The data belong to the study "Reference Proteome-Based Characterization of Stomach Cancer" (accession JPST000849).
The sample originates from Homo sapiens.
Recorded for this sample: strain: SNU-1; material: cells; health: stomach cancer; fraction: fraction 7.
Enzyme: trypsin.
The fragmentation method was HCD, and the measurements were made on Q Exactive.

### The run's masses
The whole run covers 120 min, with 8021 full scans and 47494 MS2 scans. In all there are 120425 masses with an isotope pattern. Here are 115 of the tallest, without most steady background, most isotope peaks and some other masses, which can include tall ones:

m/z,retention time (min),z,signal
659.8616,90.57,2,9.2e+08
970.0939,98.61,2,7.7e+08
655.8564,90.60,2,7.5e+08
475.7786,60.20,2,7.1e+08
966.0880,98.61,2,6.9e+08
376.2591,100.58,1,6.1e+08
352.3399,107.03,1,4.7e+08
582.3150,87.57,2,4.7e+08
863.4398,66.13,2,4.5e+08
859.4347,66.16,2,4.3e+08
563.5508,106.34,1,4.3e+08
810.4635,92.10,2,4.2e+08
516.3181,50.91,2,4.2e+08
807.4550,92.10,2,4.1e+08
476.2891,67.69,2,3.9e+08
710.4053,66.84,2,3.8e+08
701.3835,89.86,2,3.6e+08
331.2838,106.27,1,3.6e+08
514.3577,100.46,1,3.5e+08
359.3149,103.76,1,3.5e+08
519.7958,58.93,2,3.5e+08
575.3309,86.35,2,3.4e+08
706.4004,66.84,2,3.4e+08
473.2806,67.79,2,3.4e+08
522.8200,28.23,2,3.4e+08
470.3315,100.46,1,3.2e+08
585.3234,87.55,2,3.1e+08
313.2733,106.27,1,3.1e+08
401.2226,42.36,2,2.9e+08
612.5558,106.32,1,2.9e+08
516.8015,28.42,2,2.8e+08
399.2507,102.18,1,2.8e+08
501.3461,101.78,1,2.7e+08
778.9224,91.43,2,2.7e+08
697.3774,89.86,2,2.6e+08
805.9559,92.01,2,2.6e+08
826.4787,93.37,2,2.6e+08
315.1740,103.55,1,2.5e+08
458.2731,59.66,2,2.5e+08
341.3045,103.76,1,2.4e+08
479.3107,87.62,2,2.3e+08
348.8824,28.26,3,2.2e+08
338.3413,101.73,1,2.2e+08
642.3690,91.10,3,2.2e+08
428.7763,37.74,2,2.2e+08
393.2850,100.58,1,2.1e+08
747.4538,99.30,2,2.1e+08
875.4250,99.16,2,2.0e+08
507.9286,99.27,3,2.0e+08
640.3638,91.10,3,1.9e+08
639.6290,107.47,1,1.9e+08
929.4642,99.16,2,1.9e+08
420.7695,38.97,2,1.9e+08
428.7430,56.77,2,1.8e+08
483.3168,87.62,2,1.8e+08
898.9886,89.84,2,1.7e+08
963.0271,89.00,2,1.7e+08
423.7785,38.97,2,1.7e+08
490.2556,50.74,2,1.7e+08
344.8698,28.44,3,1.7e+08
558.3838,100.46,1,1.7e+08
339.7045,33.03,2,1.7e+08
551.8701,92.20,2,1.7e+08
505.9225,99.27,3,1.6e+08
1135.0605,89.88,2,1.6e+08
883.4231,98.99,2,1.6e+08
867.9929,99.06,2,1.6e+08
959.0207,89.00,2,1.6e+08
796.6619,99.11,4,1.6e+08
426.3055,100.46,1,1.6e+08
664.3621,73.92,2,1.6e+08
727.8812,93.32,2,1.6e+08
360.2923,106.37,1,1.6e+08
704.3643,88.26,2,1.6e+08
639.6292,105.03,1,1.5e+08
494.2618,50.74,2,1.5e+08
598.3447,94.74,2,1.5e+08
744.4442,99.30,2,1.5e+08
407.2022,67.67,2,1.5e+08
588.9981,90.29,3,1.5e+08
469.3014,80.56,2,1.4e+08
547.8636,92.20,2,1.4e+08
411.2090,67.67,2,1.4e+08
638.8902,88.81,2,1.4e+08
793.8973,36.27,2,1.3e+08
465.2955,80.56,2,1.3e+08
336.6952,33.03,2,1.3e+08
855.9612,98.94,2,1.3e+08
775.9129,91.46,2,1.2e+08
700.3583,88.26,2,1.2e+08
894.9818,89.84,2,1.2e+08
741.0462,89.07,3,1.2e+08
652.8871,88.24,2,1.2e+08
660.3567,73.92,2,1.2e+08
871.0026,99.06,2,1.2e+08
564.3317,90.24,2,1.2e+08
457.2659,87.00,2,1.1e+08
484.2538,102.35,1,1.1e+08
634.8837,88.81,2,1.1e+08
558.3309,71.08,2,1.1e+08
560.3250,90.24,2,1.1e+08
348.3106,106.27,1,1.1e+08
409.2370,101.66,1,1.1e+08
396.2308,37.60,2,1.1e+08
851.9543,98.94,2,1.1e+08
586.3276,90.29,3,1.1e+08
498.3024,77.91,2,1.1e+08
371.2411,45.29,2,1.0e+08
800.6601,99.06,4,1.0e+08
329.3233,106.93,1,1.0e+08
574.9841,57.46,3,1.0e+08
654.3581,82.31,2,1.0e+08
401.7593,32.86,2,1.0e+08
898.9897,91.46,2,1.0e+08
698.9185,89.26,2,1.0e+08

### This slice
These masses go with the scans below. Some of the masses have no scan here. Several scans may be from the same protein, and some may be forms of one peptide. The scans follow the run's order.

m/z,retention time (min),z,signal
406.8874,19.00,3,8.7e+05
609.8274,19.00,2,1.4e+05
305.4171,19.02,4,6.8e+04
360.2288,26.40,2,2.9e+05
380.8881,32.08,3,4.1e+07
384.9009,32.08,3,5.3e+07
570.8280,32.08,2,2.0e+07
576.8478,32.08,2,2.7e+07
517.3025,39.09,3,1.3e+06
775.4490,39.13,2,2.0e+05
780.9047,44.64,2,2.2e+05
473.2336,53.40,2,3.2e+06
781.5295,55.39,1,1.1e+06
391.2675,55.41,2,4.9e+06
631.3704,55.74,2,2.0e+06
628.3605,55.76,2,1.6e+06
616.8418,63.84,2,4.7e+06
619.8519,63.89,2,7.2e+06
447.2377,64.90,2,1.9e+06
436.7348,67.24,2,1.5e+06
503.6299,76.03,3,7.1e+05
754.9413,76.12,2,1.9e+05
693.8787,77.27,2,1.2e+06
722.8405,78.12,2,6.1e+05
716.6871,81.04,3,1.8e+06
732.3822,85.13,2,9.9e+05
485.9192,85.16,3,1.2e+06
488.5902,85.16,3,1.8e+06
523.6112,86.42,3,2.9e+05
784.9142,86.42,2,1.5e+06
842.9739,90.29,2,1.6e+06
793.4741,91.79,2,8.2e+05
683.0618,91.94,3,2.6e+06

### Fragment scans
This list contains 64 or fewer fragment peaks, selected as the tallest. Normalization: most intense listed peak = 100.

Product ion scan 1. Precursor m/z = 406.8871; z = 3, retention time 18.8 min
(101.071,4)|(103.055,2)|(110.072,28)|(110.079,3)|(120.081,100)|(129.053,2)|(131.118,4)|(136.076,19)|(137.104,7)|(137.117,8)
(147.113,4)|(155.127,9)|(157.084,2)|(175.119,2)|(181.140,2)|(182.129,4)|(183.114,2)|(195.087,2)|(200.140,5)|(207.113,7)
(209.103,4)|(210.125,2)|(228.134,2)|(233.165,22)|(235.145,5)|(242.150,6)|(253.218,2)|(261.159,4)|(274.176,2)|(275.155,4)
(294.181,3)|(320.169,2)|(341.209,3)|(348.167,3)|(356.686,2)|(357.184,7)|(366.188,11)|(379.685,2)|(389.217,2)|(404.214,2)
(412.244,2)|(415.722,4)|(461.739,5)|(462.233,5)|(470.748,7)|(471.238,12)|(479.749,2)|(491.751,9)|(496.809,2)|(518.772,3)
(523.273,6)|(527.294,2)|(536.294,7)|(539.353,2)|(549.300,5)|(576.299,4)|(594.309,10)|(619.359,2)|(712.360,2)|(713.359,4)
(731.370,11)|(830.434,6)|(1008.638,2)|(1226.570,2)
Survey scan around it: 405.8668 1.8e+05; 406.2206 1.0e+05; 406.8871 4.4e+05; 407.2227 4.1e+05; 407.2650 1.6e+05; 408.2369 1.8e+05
Labelled peaks: imm F (120.081); imm H (110.072); a2 (233.165); y9-17^2 (471.238); y7^2 (366.188); y7 (731.370); y6 (594.309); y1 (155.127); y1-18 (137.117); y10^2 (536.294); y7-18^2 (357.184); y9-18^2 (470.748); y8 (830.434); int LQ (242.150); y5 (523.273); int QV-28 (200.140); y6-18 (576.299); int HA (209.103); y8^2 (415.722); b2 (261.159); y7-18 (713.359); imm Q (101.071); y9^2 (479.749); y2-18 (274.176); y10-18^2 (527.294); int GH (195.087); b3 (389.217); int QV (228.134); y9^3 (320.169)
Top hit: FLQVHASSGHK[+8.0142]
Reliability: confident
Protein: Protein pelota homolog (PELO, Q9BRX2)

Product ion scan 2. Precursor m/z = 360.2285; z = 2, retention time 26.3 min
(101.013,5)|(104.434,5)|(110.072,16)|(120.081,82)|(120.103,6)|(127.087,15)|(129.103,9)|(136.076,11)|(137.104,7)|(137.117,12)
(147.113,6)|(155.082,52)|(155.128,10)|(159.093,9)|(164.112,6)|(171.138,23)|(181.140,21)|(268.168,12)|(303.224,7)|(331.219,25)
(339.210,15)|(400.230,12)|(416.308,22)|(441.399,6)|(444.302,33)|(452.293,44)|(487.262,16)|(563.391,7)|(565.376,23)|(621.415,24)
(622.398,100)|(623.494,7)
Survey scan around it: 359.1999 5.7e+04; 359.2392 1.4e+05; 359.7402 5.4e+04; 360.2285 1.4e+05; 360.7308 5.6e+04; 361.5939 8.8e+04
Labelled peaks: y6 (622.398); b2 (155.082); y4 (452.293); y5 (565.376); y1 (181.140); a2 (127.087); y3 (339.210); b3 (268.168); y1-17 (164.112)
Top hit: PGLISAR[+6.0201]
Reliability: confident
Protein: Isoform 2 of Artemin (ARTN, Q5T4W7-2)

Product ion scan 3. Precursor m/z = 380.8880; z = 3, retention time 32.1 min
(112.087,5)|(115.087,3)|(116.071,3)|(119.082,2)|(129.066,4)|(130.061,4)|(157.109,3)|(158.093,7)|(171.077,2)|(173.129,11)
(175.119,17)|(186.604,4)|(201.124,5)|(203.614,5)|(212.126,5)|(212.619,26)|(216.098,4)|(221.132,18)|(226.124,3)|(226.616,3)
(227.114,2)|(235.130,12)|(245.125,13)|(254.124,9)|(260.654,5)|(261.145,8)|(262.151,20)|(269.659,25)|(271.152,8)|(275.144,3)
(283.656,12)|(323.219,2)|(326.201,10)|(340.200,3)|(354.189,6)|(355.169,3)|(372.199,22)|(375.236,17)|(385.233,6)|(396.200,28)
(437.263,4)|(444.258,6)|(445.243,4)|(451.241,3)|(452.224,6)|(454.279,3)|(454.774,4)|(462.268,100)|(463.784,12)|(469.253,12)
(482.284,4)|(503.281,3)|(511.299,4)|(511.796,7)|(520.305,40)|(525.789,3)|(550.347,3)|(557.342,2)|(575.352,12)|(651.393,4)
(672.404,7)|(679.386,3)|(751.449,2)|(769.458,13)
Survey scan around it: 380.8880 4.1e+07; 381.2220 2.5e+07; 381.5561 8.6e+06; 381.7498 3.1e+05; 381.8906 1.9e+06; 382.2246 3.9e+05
Labelled peaks: y4 (462.268); y9^2 (520.305); b3 (372.199); y2 (262.151); y3 (375.236); y1 (175.119); y2-17 (245.125); y7 (769.458); y5 (575.352); b4^2 (235.130); b5^2 (283.656); b4 (469.253); int LS-28 (173.129); int NR (271.152); y6 (672.404); y9-17^2 (511.796); y1-17 (158.093); b4-17 (452.224); y7^2 (385.233); b3-18 (354.189); y4-18 (444.258); imm R-17 (112.087); int LS (201.124); b2 (216.098); y4-17 (445.243); y8-17^2 (454.774); y9-18^2 (511.299); b3^2 (186.604); a6 (651.393); b6 (679.386); b4-18^2 (226.124); b4-17^2 (226.616); y1-18 (157.109); b3-17 (355.169); b4-18 (451.241); b6^2 (340.200); b5-17^2 (275.144); y8-18^2 (454.279); y5-18 (557.342); y7-18 (751.449)
Top hit: TNRPPLSLSR
Reliability: confident
Protein: Large ribosomal subunit protein eL18 (RPL18, Q07020)

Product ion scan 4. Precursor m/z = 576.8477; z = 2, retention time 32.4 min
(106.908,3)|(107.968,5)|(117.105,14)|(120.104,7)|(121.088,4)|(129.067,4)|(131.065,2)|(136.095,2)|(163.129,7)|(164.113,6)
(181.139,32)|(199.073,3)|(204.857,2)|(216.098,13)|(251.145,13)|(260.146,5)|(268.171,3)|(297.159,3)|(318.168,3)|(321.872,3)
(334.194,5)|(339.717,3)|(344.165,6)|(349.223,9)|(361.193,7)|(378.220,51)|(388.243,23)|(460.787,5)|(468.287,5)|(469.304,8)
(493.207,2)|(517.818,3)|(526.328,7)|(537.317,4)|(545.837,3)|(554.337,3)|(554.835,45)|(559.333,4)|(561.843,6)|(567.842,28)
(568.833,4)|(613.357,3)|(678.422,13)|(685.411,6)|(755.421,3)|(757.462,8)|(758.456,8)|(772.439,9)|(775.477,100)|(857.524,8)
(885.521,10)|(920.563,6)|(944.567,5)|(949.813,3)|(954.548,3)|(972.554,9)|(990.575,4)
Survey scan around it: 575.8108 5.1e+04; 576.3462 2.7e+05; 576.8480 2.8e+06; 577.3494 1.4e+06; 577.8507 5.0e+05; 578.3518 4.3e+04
Labelled peaks: y7 (775.477); b3 (378.220); y1 (181.139); prec-18^2 (567.842); y7^2 (388.243); y6 (678.422); y2-17 (251.145); b2 (216.098); b8 (885.521); b9 (972.554); b7 (772.439); y8^2 (469.304); y7-18 (757.462); y7-17 (758.456); y9^2 (526.328); y1-18 (163.129); b3-17 (361.193); y8-17 (920.563); y1-17 (164.113); b6 (685.411); y8-17^2 (460.787); a9 (944.567); y4 (468.287); b9-18 (954.548); b7-17 (755.421); y2 (268.171); y6^2 (339.717); y9-17^2 (517.818); b2-17 (199.073)
Top hit: TNR[+6.0201]PPLSLSR[+6.0201]
Reliability: confident
Protein: Large ribosomal subunit protein eL18 (RPL18, Q07020)

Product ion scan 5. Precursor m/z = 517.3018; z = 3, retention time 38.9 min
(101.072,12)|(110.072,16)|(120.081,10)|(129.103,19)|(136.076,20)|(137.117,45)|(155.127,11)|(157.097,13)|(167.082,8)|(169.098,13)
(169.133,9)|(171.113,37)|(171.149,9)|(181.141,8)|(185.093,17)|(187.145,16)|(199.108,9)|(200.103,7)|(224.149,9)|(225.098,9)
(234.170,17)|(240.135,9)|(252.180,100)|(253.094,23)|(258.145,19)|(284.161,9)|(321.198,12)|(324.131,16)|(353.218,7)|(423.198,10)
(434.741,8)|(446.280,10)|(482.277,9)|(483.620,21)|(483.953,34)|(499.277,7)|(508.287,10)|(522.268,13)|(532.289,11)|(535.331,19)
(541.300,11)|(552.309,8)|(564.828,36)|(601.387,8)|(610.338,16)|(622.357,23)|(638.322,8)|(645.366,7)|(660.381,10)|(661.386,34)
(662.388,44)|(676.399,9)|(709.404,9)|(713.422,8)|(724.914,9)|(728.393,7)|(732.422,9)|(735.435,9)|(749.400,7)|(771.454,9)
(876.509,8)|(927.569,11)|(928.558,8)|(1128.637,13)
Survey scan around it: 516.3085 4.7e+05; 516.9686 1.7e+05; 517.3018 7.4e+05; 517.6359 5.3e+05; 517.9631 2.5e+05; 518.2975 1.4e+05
Labelled peaks: y2 (252.180); y1-18 (137.117); a2 (171.113); y11^2 (564.828); y14^3+i (483.953); y6 (622.357); y14^3 (483.620); y5 (535.331); a3 (258.145); y2-18 (234.170); y11 (1128.637); int PSK[+8.0142] (321.198); imm Q (101.072); y1 (155.127); b10^2 (508.287); y13^2 (676.399); y7 (735.435); int PSV (284.161); b2 (199.108); y14^2 (724.914); b10-18^2 (499.277)
Top hit: TPSK[+8.0142]PPAQLSPSVPK[+8.0142]
Reliability: confident
Protein: DNA repair protein XRCC1 (XRCC1, P18887)

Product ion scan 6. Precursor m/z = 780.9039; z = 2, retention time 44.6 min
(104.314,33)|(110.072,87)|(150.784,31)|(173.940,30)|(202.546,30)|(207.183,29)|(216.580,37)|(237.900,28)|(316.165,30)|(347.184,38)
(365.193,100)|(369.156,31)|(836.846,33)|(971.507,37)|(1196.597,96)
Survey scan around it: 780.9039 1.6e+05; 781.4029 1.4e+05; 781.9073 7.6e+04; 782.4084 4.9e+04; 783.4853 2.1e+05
Labelled peaks: b3 (365.193); b10 (1196.597); imm H (110.072); b3-18 (347.184)
Top hit: HLNINNMPVYAFK
Reliability: tentative
Protein: Leucine-rich repeat and immunoglobulin-like domain-containing nogo receptor-interacting protein 2 (LINGO2, Q7L985), if the peptide is right

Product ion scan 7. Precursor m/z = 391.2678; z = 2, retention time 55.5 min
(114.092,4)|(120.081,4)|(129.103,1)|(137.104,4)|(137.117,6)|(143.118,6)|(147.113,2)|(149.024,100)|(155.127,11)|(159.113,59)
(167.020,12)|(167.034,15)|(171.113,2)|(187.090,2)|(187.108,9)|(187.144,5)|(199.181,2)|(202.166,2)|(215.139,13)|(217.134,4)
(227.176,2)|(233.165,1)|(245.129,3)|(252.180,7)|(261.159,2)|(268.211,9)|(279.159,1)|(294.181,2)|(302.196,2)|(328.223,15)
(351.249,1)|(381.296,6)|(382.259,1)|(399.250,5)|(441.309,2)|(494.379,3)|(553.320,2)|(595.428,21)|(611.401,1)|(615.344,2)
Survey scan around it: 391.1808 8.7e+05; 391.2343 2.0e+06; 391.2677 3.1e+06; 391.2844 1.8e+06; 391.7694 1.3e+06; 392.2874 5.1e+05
Labelled peaks: a2 (159.113); y5 (595.428); int TLL (328.223); y1 (155.127); y2 (268.211); b2 (187.108); y3 (381.296); y1-18 (137.117); y4 (494.379); int TLLI (441.309); prec-18^2 (382.259)
Top hit: SVTLLIK[+8.0142]
Reliability: confident
Protein: T-complex protein 1 subunit zeta (CCT6A, P40227)

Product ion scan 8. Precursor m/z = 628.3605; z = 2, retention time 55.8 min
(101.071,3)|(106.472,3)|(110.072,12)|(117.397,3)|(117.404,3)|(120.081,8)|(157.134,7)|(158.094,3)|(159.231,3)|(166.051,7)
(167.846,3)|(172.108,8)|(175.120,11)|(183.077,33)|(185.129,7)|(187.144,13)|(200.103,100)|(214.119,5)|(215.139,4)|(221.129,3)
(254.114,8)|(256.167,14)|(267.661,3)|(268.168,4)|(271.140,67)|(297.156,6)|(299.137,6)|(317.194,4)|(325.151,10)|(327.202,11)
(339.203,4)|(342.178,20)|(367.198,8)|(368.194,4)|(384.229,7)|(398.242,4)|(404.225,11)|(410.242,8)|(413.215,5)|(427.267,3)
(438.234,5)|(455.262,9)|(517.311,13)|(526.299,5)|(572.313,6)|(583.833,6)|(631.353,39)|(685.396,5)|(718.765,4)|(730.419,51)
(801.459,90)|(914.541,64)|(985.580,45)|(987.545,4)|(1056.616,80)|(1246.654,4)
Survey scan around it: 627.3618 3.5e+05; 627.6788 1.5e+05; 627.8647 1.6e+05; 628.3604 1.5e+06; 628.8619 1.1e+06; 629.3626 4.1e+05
Labelled peaks: b2 (200.103); y8 (801.459); y11 (1056.616); b3 (271.140); y9 (914.541); y7 (730.419); y10 (985.580); y6 (631.353); b2-17 (183.077); b4 (342.178); int AAL (256.167); y5 (517.311); y1 (175.120); int VNI (327.202); y4 (404.225); b4-17 (325.151); b5 (455.262); b3-17 (254.114); a2 (172.108); int AL-28 (157.134); int AL (185.129); y12-18^2 (583.833); b5-17 (438.234); b6 (526.299); int VN (214.119); y3 (317.194); int LAVN (398.242); imm Q (101.071); a5 (427.267); y1-17 (158.094)
Top hit: AQAALAVNISAAR
Reliability: confident
Protein: T-complex protein 1 subunit zeta (CCT6A, P40227)

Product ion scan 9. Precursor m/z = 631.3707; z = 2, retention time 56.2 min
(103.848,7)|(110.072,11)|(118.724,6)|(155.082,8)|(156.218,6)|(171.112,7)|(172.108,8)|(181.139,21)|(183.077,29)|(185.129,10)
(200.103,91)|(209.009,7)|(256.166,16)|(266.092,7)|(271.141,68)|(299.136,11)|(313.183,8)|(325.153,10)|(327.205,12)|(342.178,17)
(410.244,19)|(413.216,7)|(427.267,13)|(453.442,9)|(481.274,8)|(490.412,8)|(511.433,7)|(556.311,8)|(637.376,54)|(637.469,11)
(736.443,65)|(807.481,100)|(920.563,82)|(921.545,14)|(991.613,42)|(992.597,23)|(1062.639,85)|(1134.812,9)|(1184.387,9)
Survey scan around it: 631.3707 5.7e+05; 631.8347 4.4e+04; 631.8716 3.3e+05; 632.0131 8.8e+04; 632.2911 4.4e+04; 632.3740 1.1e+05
Against scan 8, the neutral mass is about 6.02 Da heavier. Shared peaks include that scan's b2, b3 and b4. Moved by the same mass: that scan's y1 to 181.139, y4 to 410.244, y6 to 637.376, y7 to 736.443, y8 to 807.481.
Labelled peaks: y8 (807.481); b2 (200.103); y11 (1062.639); y9 (920.563); b3 (271.141); y7 (736.443); y6 (637.376); b2-17 (183.077); y1 (181.139); y4 (410.244); b4 (342.178); int AAL (256.166); int VNI (327.205); b4-17 (325.153); int AL (185.129); a2 (172.108); int AV (171.112)
Top hit: AQAALAVNISAAR[+6.0201]
Reliability: confident
Protein: T-complex protein 1 subunit zeta (CCT6A, P40227)

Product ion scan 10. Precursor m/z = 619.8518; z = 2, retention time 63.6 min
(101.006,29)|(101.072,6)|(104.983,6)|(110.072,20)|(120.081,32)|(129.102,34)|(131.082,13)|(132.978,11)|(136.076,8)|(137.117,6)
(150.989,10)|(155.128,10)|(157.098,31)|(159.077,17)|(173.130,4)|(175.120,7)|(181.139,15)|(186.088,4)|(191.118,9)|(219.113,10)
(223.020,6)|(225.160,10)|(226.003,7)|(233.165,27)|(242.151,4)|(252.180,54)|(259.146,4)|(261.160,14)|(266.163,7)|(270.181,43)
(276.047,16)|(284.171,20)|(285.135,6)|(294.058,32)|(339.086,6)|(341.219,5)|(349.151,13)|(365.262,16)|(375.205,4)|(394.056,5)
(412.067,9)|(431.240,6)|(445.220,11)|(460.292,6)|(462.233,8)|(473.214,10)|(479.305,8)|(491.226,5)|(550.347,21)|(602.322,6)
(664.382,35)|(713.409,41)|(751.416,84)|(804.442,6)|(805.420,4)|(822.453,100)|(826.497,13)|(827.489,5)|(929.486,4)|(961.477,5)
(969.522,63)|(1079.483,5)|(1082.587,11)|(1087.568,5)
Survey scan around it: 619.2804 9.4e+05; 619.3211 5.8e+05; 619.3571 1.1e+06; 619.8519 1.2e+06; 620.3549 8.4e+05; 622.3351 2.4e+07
Labelled peaks: y8 (822.453); y7 (751.416); y9 (969.522); y2 (252.180); b3 (270.181); y6 (664.382); a2 (129.102); imm F (120.081); b2 (157.098); int LF-28 (233.165); int AS (159.077); y3 (365.262); y1 (181.139); int LF (261.160); int AS-28 (131.082); int FA (219.113); int FA-28 (191.118); y4 (479.305); imm Q (101.072); y8-18 (804.442); y8-17 (805.420); int GQ (186.088)
Top hit: GVLFASGQNLAR[+6.0201]
Reliability: confident
Protein: Cytosol aminopeptidase (LAP3, P28838)

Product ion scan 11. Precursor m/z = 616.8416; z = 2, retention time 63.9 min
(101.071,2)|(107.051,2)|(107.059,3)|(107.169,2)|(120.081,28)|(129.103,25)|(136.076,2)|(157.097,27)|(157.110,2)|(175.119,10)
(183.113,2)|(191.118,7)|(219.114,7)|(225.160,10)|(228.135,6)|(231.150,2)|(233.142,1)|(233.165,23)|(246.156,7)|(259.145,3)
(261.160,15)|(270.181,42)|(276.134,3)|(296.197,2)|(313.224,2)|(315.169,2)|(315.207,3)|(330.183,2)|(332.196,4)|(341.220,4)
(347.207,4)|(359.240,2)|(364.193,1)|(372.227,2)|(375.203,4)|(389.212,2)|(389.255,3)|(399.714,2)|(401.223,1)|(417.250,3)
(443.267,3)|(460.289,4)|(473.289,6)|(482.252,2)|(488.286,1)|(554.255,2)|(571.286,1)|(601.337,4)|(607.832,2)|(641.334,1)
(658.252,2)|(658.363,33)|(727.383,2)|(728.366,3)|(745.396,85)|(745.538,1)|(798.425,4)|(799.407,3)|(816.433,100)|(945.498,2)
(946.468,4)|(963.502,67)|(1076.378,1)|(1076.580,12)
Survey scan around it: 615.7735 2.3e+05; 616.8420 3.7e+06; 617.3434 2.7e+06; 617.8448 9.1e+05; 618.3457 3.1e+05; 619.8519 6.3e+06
Compared with scan 10, this peptide measures about 6.02 Da lighter. Recurring here: scan 10's b2 and b3. Moved by the same mass: that scan's y1 to 175.119, y2 to 246.156, y3 to 359.240, y6 to 658.363, y7 to 745.396.
Labelled peaks: y8 (816.433); y7 (745.396); y9 (963.502); b3 (270.181); y6 (658.363); imm F (120.081); b2 (157.097); a2 (129.103); int LF-28 (233.165); int LF (261.160); y10 (1076.580); y1 (175.119); int FA-28 (191.118); y2 (246.156); int FA (219.114); int NL (228.135); y8-18 (798.425); y9-17 (946.468); int LFA (332.196); y5 (601.337); a5 (460.289); b4 (417.250); y8-17 (799.407); a4 (389.255); y7-17 (728.366); y9^2 (482.252); y3 (359.240); imm Q (101.071); y8-18^2 (399.714); y7-18 (727.383); y1-18 (157.110); prec-18^2 (607.832); y9-18 (945.498); b5 (488.286); y7-18^2 (364.193); y6-17 (641.334)
Top hit: GVLFASGQNLAR
Reliability: confident
Protein: Cytosol aminopeptidase (LAP3, P28838)

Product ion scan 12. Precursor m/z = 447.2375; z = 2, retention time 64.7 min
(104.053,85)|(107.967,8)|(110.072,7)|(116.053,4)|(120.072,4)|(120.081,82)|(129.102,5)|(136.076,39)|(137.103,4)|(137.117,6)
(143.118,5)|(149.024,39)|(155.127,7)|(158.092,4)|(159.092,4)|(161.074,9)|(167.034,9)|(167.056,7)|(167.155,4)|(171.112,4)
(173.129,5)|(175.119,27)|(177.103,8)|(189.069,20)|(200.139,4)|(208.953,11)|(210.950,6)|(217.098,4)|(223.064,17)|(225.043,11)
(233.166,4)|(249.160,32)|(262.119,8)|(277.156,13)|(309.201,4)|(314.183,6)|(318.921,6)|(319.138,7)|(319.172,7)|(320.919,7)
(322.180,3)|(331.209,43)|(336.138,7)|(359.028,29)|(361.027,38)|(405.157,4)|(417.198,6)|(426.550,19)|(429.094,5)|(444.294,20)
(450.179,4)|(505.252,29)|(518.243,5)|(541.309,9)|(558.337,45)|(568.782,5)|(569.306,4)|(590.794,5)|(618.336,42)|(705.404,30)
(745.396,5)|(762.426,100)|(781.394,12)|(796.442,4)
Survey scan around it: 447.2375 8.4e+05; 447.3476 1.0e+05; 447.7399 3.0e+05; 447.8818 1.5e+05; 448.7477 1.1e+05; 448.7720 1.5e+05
Labelled peaks: y7 (762.426); imm M (104.053); imm F (120.081); y5 (558.337); y3 (331.209); y6 (705.404); y1 (175.119); b2 (189.069); y4 (444.294); y5-17 (541.309); a2 (161.074); int FN (262.119); b3 (336.138); int GFN (319.138); y3-17 (314.183); int IG-28 (143.118); y7-17 (745.396); y1-17 (158.092); int IG (171.112); b4 (450.179)
Top hit: MGFNIGVR
Reliability: confident
Protein: Trafficking protein particle complex subunit 3 (TRAPPC3, O43617)

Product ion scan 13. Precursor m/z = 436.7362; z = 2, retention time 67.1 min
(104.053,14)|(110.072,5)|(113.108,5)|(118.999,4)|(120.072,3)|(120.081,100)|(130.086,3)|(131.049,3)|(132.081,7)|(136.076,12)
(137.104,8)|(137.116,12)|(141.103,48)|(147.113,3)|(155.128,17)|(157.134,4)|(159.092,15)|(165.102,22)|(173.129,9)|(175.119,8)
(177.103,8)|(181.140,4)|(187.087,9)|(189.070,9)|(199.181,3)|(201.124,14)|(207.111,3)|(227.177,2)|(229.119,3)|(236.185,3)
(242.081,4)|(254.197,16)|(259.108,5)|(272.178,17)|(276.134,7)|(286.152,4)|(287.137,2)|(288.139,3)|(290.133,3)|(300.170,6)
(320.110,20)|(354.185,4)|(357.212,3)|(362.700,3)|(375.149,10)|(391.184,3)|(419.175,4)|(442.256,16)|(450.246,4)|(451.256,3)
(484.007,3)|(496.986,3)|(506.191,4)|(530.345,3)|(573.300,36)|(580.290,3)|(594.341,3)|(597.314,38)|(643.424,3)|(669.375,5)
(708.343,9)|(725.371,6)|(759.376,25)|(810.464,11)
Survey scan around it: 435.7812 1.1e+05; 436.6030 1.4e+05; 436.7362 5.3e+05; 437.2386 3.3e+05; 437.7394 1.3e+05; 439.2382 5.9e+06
Labelled peaks: y5 (573.300); y6 (759.376); int MGM (320.110); y1 (155.128); a2 (272.178); y2 (254.197); y4 (442.256); imm W (159.092); imm M (104.053); y1-18 (137.116); int WMG (375.149); b2 (300.170); int WMGM (506.191); int GMV (288.139); y2-18 (236.185)
Top hit: IWMGMVK[+8.0142]
Reliability: confident
Protein: Carnitine O-palmitoyltransferase 1, liver isoform (CPT1A, P50416)

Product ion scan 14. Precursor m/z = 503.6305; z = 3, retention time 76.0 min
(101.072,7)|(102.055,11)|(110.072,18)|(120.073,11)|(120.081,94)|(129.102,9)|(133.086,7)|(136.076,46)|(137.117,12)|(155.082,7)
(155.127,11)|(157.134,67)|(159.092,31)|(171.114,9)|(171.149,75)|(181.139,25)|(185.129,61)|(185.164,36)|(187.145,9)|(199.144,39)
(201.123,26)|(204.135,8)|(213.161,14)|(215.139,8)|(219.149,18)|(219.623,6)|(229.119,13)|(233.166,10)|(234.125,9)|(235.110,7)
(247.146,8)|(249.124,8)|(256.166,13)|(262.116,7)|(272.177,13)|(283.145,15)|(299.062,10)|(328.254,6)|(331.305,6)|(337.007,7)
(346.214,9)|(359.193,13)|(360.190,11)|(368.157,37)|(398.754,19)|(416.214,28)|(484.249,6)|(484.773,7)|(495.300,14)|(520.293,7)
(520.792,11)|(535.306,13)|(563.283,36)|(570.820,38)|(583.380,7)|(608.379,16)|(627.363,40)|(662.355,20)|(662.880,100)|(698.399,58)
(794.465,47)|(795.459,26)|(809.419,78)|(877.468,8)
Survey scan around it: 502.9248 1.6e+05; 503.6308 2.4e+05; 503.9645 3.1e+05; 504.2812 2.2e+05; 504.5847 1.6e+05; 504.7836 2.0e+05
Labelled peaks: y12^2 (662.880); a2 (157.134); b2 (185.129); y13^2 (698.399); y11^2 (627.363); y10^2 (570.820); imm W (159.092); y1 (181.139); y6^2 (398.754); y4 (535.306); b3 (256.166); y9^2 (520.293); y8^2 (484.773)
Top hit: LAALTAGDR[+6.0201]VPWAR[+6.0201]
Reliability: confident
Protein: Carnitine O-palmitoyltransferase 1, liver isoform (CPT1A, P50416)

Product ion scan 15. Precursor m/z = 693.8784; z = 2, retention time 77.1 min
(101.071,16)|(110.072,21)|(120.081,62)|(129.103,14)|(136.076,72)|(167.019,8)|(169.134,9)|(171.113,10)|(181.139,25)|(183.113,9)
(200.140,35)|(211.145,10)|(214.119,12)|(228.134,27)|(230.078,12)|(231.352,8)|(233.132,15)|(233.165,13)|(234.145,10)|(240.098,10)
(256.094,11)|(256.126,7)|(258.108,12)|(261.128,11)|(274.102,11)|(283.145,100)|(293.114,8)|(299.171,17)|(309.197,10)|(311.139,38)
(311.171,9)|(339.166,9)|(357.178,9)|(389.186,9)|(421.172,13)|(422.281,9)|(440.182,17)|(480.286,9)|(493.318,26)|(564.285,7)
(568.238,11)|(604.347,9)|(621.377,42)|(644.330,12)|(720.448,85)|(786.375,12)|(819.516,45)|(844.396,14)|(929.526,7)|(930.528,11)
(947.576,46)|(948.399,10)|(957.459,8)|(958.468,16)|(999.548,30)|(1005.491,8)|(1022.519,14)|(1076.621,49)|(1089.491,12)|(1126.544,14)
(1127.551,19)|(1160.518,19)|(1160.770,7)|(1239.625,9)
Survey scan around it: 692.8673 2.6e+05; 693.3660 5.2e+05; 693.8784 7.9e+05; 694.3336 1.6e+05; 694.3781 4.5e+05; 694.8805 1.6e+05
Labelled peaks: a2 (283.145); y6 (720.448); imm Y (136.076); imm F (120.081); y9 (1076.621); y8 (947.576); y7 (819.516); y5 (621.377); b2 (311.139); int QV-28 (200.140); int QV (228.134); y4 (493.318); y1 (181.139); b3 (440.182); int VQA (299.171); imm Q (101.071); int YEQ (421.172); int EQ (258.108); b4 (568.238); int EQ-18 (240.098); y2 (309.197); int EQV-18 (339.166); y5-17 (604.347); y3 (422.281); int EQV (357.178); int YE (293.114)
Top hit: FYEQVVQAIQR[+6.0201]
Reliability: confident
Protein: Protein pelota homolog (PELO, Q9BRX2)

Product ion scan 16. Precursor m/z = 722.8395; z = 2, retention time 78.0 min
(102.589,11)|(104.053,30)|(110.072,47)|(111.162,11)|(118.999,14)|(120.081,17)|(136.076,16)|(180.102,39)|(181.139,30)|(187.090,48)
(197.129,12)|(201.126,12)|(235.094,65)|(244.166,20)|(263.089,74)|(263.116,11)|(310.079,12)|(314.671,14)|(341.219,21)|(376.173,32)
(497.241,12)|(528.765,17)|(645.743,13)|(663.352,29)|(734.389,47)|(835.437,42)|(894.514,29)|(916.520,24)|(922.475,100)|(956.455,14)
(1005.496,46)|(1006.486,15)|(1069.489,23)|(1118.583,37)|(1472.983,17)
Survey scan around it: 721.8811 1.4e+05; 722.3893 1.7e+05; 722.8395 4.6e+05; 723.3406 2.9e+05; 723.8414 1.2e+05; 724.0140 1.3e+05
Labelled peaks: y8 (922.475); b2 (263.089); a2 (235.094); y6 (734.389); y7 (835.437); y10-64 (1118.583); b3 (376.173); y1 (181.139); imm M (104.053); y5 (663.352); y9 (1069.489); imm F (120.081); imm Y (136.076)
Top hit: MMLM[+15.9949]STATAFYR[+6.0201]
Reliability: confident
Protein: Microsomal glutathione S-transferase 1 (MGST1, P10620)

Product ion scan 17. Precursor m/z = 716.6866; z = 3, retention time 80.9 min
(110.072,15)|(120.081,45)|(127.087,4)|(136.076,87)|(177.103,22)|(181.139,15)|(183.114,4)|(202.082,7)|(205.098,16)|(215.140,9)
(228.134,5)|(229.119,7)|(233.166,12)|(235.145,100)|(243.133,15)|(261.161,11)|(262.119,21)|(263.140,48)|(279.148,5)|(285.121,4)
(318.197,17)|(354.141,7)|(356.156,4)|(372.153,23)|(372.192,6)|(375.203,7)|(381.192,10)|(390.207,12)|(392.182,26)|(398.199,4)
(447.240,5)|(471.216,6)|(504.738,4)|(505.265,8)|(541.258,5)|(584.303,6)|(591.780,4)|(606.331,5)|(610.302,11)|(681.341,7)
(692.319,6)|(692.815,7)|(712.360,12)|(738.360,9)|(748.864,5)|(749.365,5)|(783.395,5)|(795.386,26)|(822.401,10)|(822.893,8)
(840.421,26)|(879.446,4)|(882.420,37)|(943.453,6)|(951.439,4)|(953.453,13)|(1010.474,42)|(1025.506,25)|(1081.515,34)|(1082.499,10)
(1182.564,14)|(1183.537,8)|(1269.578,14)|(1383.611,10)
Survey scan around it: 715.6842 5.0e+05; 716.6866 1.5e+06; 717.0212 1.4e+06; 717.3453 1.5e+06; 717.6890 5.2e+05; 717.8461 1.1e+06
Labelled peaks: a2 (235.145); imm Y (136.076); b2 (263.140); imm F (120.081); y10 (1010.474); y8 (882.420); y11 (1081.515); b3 (392.182); y7 (795.386); y2 (318.197); imm H (110.072); y1 (181.139); int EL (243.133); y13 (1269.578); y12 (1182.564); y9 (953.453); int LF-28 (233.166); int LF (261.161); y4 (610.302); y14 (1383.611); y16^2 (822.401); y6 (738.360); int EL-28 (215.140); b4 (505.265); y14^2+i (692.815); int NS (202.082); y5 (681.341); int FLN (375.203); int VE (229.119); y18^2 (943.453); y14^2 (692.319); y11^2 (541.258); y3 (447.240); int LN (228.134); y15^2+i (749.365); y15^2 (748.864); y7^2 (398.199); y12^2 (591.780); b7 (879.446)
Top hit: YVELFLNSTAGASGGAYEHR[+6.0201]
Reliability: confident
Protein: Heterogeneous nuclear ribonucleoprotein H (HNRNPH1, P31943)

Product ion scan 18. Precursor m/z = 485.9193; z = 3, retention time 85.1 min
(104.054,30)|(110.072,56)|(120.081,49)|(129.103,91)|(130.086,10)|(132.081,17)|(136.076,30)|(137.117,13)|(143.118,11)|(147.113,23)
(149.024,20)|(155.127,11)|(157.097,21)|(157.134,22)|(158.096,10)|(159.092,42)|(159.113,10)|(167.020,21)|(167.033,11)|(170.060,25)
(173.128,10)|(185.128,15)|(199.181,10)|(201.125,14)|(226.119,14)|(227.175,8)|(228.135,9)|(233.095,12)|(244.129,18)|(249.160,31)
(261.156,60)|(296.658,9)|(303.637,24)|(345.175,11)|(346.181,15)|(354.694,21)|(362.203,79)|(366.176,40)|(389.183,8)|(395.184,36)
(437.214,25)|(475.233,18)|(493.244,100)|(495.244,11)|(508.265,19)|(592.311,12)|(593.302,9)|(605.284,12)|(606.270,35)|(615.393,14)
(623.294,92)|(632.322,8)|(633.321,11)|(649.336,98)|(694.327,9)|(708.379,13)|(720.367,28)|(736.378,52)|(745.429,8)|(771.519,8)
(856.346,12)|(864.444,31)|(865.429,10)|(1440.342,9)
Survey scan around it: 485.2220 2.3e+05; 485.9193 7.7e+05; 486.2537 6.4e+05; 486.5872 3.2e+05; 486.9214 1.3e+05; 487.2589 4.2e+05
Labelled peaks: y4 (493.244); y6 (649.336); b5 (623.294); y1-18 (129.103); y3 (362.203); y2 (261.156); imm H (110.072); b6 (736.378); imm W (159.092); int HLD (366.176); b3 (395.184); b8 (864.444); imm M (104.054); y7 (720.367); int AHLD (437.214); y1 (147.113); int IA-28 (157.134); int GV (157.097); b4 (508.265); y4-18 (475.233); y2-17 (244.129); int IA (185.128); a6 (708.379); y5 (592.311); int MT (233.095); b5-18 (605.284); y3-17 (345.175); y1-17 (130.086); int AGV (228.135); y5^2 (296.658); int GVMT (389.183)
Top hit: WAHLDIAGVMTNK
Reliability: confident
Protein: Cytosol aminopeptidase (LAP3, P28838)

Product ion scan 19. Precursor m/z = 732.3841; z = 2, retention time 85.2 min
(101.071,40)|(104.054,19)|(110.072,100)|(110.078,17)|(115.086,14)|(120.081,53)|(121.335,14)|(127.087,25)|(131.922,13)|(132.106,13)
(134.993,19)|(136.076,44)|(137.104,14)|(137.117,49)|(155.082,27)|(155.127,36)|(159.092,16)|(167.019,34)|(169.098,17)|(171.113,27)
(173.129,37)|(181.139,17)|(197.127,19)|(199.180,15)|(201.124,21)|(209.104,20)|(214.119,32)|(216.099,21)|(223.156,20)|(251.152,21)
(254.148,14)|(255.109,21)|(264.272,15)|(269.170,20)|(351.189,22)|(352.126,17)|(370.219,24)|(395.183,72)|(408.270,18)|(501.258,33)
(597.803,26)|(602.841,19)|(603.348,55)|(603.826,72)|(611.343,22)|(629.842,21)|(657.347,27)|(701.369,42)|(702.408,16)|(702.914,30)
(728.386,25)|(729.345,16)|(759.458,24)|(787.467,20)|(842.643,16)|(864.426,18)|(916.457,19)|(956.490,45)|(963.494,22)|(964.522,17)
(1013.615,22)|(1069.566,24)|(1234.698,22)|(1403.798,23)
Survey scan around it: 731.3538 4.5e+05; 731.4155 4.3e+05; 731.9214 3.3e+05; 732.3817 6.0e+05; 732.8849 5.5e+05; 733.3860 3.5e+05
Against scan 18, this peptide measures about 8.02 Da heavier. Recurring here: that scan's b3 and b8. Moved by the same mass: that scan's y1 to 155.127, y2 to 269.170, y3 to 370.219, y4 to 501.258, y6 to 657.347.
Labelled peaks: imm H (110.072); b3 (395.183); y11^2 (603.826); y1-18 (137.117); y9 (956.490); y1 (155.127); y4 (501.258); y6 (657.347); y7 (728.386); y3 (370.219); b9 (963.494); y2 (269.170); imm M (104.054); b8 (864.426); imm W (159.092)
Top hit: WAHLDIAGVMTNK[+8.0142]
Reliability: confident
Protein: Cytosol aminopeptidase (LAP3, P28838)

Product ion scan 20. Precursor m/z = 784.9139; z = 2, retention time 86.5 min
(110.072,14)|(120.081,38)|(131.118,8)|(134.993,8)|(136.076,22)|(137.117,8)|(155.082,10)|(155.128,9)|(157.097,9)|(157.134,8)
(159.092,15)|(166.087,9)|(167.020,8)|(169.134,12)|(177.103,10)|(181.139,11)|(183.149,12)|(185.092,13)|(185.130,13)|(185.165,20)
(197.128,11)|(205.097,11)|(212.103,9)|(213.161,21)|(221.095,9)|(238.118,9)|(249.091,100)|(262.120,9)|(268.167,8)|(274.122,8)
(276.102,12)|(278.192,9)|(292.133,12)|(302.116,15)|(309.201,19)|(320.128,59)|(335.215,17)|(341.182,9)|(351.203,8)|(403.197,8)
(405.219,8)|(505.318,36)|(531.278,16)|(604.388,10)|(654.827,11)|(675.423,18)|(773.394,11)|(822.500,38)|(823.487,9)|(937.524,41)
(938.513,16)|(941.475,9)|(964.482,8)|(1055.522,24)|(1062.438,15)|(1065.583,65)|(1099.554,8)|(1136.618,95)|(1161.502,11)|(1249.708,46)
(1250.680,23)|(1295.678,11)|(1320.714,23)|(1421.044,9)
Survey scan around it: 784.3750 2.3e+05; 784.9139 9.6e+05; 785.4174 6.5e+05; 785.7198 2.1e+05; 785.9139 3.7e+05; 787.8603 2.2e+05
Labelled peaks: b2 (249.091); y11 (1136.618); y10 (1065.583); b3 (320.128); y12 (1249.708); y9 (937.524); y8 (822.500); imm F (120.081); y5 (505.318); y7 (675.423); y3 (335.215); b3-18 (302.116); int AL (185.130); b2-64 (185.092); a3 (292.133); y1 (181.139); int GP (155.082); y6 (604.388); int VG (157.097); a2 (221.095); y2 (278.192); int LGP (268.167); int AL-28 (157.134)
Top hit: M[+15.9949]TALAQDFAVGLGPR[+6.0201]
Reliability: confident
Protein: Carnitine O-palmitoyltransferase 1, liver isoform (CPT1A, P50416)

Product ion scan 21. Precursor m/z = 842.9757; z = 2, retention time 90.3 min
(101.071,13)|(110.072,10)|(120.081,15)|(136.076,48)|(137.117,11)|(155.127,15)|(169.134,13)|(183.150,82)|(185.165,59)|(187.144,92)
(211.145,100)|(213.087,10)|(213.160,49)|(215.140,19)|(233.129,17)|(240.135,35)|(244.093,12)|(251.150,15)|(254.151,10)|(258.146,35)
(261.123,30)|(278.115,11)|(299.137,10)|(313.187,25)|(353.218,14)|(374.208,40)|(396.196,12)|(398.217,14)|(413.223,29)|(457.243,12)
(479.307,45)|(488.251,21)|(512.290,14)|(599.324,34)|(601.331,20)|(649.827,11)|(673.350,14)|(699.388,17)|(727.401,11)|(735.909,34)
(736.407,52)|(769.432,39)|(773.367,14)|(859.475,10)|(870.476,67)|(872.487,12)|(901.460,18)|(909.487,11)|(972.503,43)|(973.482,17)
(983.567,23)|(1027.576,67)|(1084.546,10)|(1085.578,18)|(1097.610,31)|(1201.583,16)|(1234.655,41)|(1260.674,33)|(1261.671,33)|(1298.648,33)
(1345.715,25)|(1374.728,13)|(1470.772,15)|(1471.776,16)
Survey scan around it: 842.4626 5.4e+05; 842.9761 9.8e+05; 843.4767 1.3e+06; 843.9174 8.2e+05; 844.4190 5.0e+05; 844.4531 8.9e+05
Labelled peaks: a2 (187.144); y9 (870.476); y14^2+i (736.407); imm Y (136.076); int PLY (374.208); y8 (769.432); int GLS-18 (240.135); int GLS (258.146); y6 (599.324); y14^2 (735.909); y12+i (1261.671); y12 (1260.674); y11 (1097.610); y4 (413.223); y10 (983.567); int PLYN (488.251); b2 (215.140); y1 (155.127); y5 (512.290); y4-17 (396.196); y1-18 (137.117); y14-17^2 (727.401)
Top hit: TIPLYNLTGLSVSNGK[+8.0142]
Reliability: confident
Protein: Unconventional myosin-Id (MYO1D, O94832)

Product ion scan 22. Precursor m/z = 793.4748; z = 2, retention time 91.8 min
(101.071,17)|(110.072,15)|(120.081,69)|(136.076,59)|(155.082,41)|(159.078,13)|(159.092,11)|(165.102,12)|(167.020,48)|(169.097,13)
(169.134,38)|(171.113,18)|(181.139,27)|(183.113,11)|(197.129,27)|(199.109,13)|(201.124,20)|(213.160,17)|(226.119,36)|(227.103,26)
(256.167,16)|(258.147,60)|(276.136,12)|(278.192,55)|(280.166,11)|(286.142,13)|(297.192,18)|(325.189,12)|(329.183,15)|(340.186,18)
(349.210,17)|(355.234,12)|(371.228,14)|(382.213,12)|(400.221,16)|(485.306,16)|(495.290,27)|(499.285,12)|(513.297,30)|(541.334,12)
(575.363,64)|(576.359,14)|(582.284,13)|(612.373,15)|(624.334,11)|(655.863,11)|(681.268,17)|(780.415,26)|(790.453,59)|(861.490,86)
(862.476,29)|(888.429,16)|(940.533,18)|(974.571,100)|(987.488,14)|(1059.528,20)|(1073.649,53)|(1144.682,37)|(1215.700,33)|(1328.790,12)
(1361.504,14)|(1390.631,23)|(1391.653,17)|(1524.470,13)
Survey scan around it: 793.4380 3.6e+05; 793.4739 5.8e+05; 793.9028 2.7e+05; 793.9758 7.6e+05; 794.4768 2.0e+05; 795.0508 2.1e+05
Labelled peaks: y9 (974.571); y8 (861.490); y5 (575.363); b3 (258.147); y7 (790.453); y2 (278.192); y10 (1073.649); y11 (1144.682); int QP (226.119); y12 (1215.700); b6 (513.297); b6-18 (495.290); y1 (181.139); int SI (201.124); int AV (171.113); int VL (213.160); imm Q (101.071); int LAA (256.167); int LASQ (400.221); a6 (485.306); b7 (612.373); b4 (371.228); b2 (159.078); int VLAA (355.234); y13 (1328.790); int SI-18 (183.113)
Top hit: TGVLAAVLASQPSIPR[+6.0201]
Reliability: confident
Protein: RalBP1-associated Eps domain-containing protein 1 (REPS1, Q96D71)

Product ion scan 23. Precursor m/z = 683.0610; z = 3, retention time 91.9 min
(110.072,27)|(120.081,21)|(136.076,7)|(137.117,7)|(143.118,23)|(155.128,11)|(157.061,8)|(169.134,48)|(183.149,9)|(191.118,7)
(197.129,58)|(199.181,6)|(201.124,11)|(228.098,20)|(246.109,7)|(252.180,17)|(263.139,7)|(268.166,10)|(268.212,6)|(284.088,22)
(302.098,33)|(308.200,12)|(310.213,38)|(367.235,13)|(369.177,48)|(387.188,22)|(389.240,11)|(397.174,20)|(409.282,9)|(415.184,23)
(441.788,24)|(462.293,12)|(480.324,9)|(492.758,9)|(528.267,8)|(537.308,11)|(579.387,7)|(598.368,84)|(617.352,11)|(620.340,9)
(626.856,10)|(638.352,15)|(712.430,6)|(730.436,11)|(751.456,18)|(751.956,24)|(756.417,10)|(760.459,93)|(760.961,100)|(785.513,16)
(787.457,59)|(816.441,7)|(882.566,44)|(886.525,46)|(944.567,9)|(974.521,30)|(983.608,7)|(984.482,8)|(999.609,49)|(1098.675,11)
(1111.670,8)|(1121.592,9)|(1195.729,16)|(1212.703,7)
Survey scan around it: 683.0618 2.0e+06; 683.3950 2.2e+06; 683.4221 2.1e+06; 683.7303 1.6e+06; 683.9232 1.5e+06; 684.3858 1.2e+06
Labelled peaks: y15^2+i (760.961); y15^2 (760.459); y8 (882.566); b3 (302.098); imm H (110.072); y8^2 (441.788); y15-18^2+i (751.956); b4 (415.184); a4 (387.188); b3-18 (284.088); b4-18 (397.174); y15-18^2 (751.456); y7 (785.513); y4 (462.293); int IPP (308.200); y1 (155.128); y11 (1111.670); b5 (528.267); y1-18 (137.117); y9 (983.608); y2 (268.212)
Top hit: EGDIIPPLTGATPPLIGHLK[+8.0142]
Reliability: confident
Protein: TP53-binding protein 1 (TP53BP1, Q12888)

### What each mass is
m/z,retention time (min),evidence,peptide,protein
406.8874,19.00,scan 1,FLQVHASSGHK[+8.0142],PELO
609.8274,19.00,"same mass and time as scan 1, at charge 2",FLQVHASSGHK[+8.0142],PELO
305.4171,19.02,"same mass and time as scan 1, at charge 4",FLQVHASSGHK[+8.0142],PELO
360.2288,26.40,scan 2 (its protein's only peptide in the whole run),PGLISAR[+6.0201],ARTN (rests on one peptide)
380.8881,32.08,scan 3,TNRPPLSLSR,RPL18
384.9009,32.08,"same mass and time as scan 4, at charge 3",TNR[+6.0201]PPLSLSR[+6.0201],RPL18
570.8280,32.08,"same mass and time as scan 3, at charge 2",TNRPPLSLSR,RPL18
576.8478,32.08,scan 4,TNR[+6.0201]PPLSLSR[+6.0201],RPL18
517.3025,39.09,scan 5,TPSK[+8.0142]PPAQLSPSVPK[+8.0142],XRCC1
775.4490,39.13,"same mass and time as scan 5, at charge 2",TPSK[+8.0142]PPAQLSPSVPK[+8.0142],XRCC1
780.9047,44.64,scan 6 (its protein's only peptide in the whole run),HLNINNMPVYAFK (uncertain),"LINGO2, if the peptide is right (rests on one peptide)"
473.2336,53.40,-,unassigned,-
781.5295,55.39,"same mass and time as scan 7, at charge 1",SVTLLIK[+8.0142],CCT6A
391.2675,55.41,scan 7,SVTLLIK[+8.0142],CCT6A
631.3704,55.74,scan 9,AQAALAVNISAAR[+6.0201],CCT6A
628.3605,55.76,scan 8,AQAALAVNISAAR,CCT6A
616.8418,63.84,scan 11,GVLFASGQNLAR,LAP3
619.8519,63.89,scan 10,GVLFASGQNLAR[+6.0201],LAP3
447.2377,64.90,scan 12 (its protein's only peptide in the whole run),MGFNIGVR,TRAPPC3 (rests on one peptide)
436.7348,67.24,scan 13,IWMGMVK[+8.0142],CPT1A
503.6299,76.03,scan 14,LAALTAGDR[+6.0201]VPWAR[+6.0201],CPT1A
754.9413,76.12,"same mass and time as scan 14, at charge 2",LAALTAGDR[+6.0201]VPWAR[+6.0201],CPT1A
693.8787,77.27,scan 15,FYEQVVQAIQR[+6.0201],PELO
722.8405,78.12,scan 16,MMLM[+15.9949]STATAFYR[+6.0201],MGST1
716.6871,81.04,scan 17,YVELFLNSTAGASGGAYEHR[+6.0201],HNRNPH1
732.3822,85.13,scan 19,WAHLDIAGVMTNK[+8.0142],LAP3
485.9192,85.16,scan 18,WAHLDIAGVMTNK,LAP3
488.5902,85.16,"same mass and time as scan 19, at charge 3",WAHLDIAGVMTNK[+8.0142],LAP3
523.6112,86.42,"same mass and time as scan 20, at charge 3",M[+15.9949]TALAQDFAVGLGPR[+6.0201],CPT1A
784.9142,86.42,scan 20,M[+15.9949]TALAQDFAVGLGPR[+6.0201],CPT1A
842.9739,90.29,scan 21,TIPLYNLTGLSVSNGK[+8.0142],MYO1D
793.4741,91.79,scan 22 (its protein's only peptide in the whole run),TGVLAAVLASQPSIPR[+6.0201],REPS1 (rests on one peptide)
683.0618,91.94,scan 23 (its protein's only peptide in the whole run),EGDIIPPLTGATPPLIGHLK[+8.0142],TP53BP1 (rests on one peptide)

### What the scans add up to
- Scans 1 and 15: 2 peptides of Protein pelota homolog (PELO, Q9BRX2). These scans cover residues 185-195 and 240-250 of its 385 residues.
- Scans 7, 8 and 9: 2 peptides of T-complex protein 1 subunit zeta (CCT6A, P40227). These scans cover residues 16-28 and 371-377 of its 531 residues.
- Scans 10, 11, 18 and 19: 2 peptides of Cytosol aminopeptidase (LAP3, P28838). These scans cover residues 189-200 and 477-489 of its 519 residues.
- Scans 13, 14 and 20: 3 peptides of Carnitine O-palmitoyltransferase 1, liver isoform (CPT1A, P50416). These scans cover residues 149-155, 202-216 and 380-393 of its 773 residues.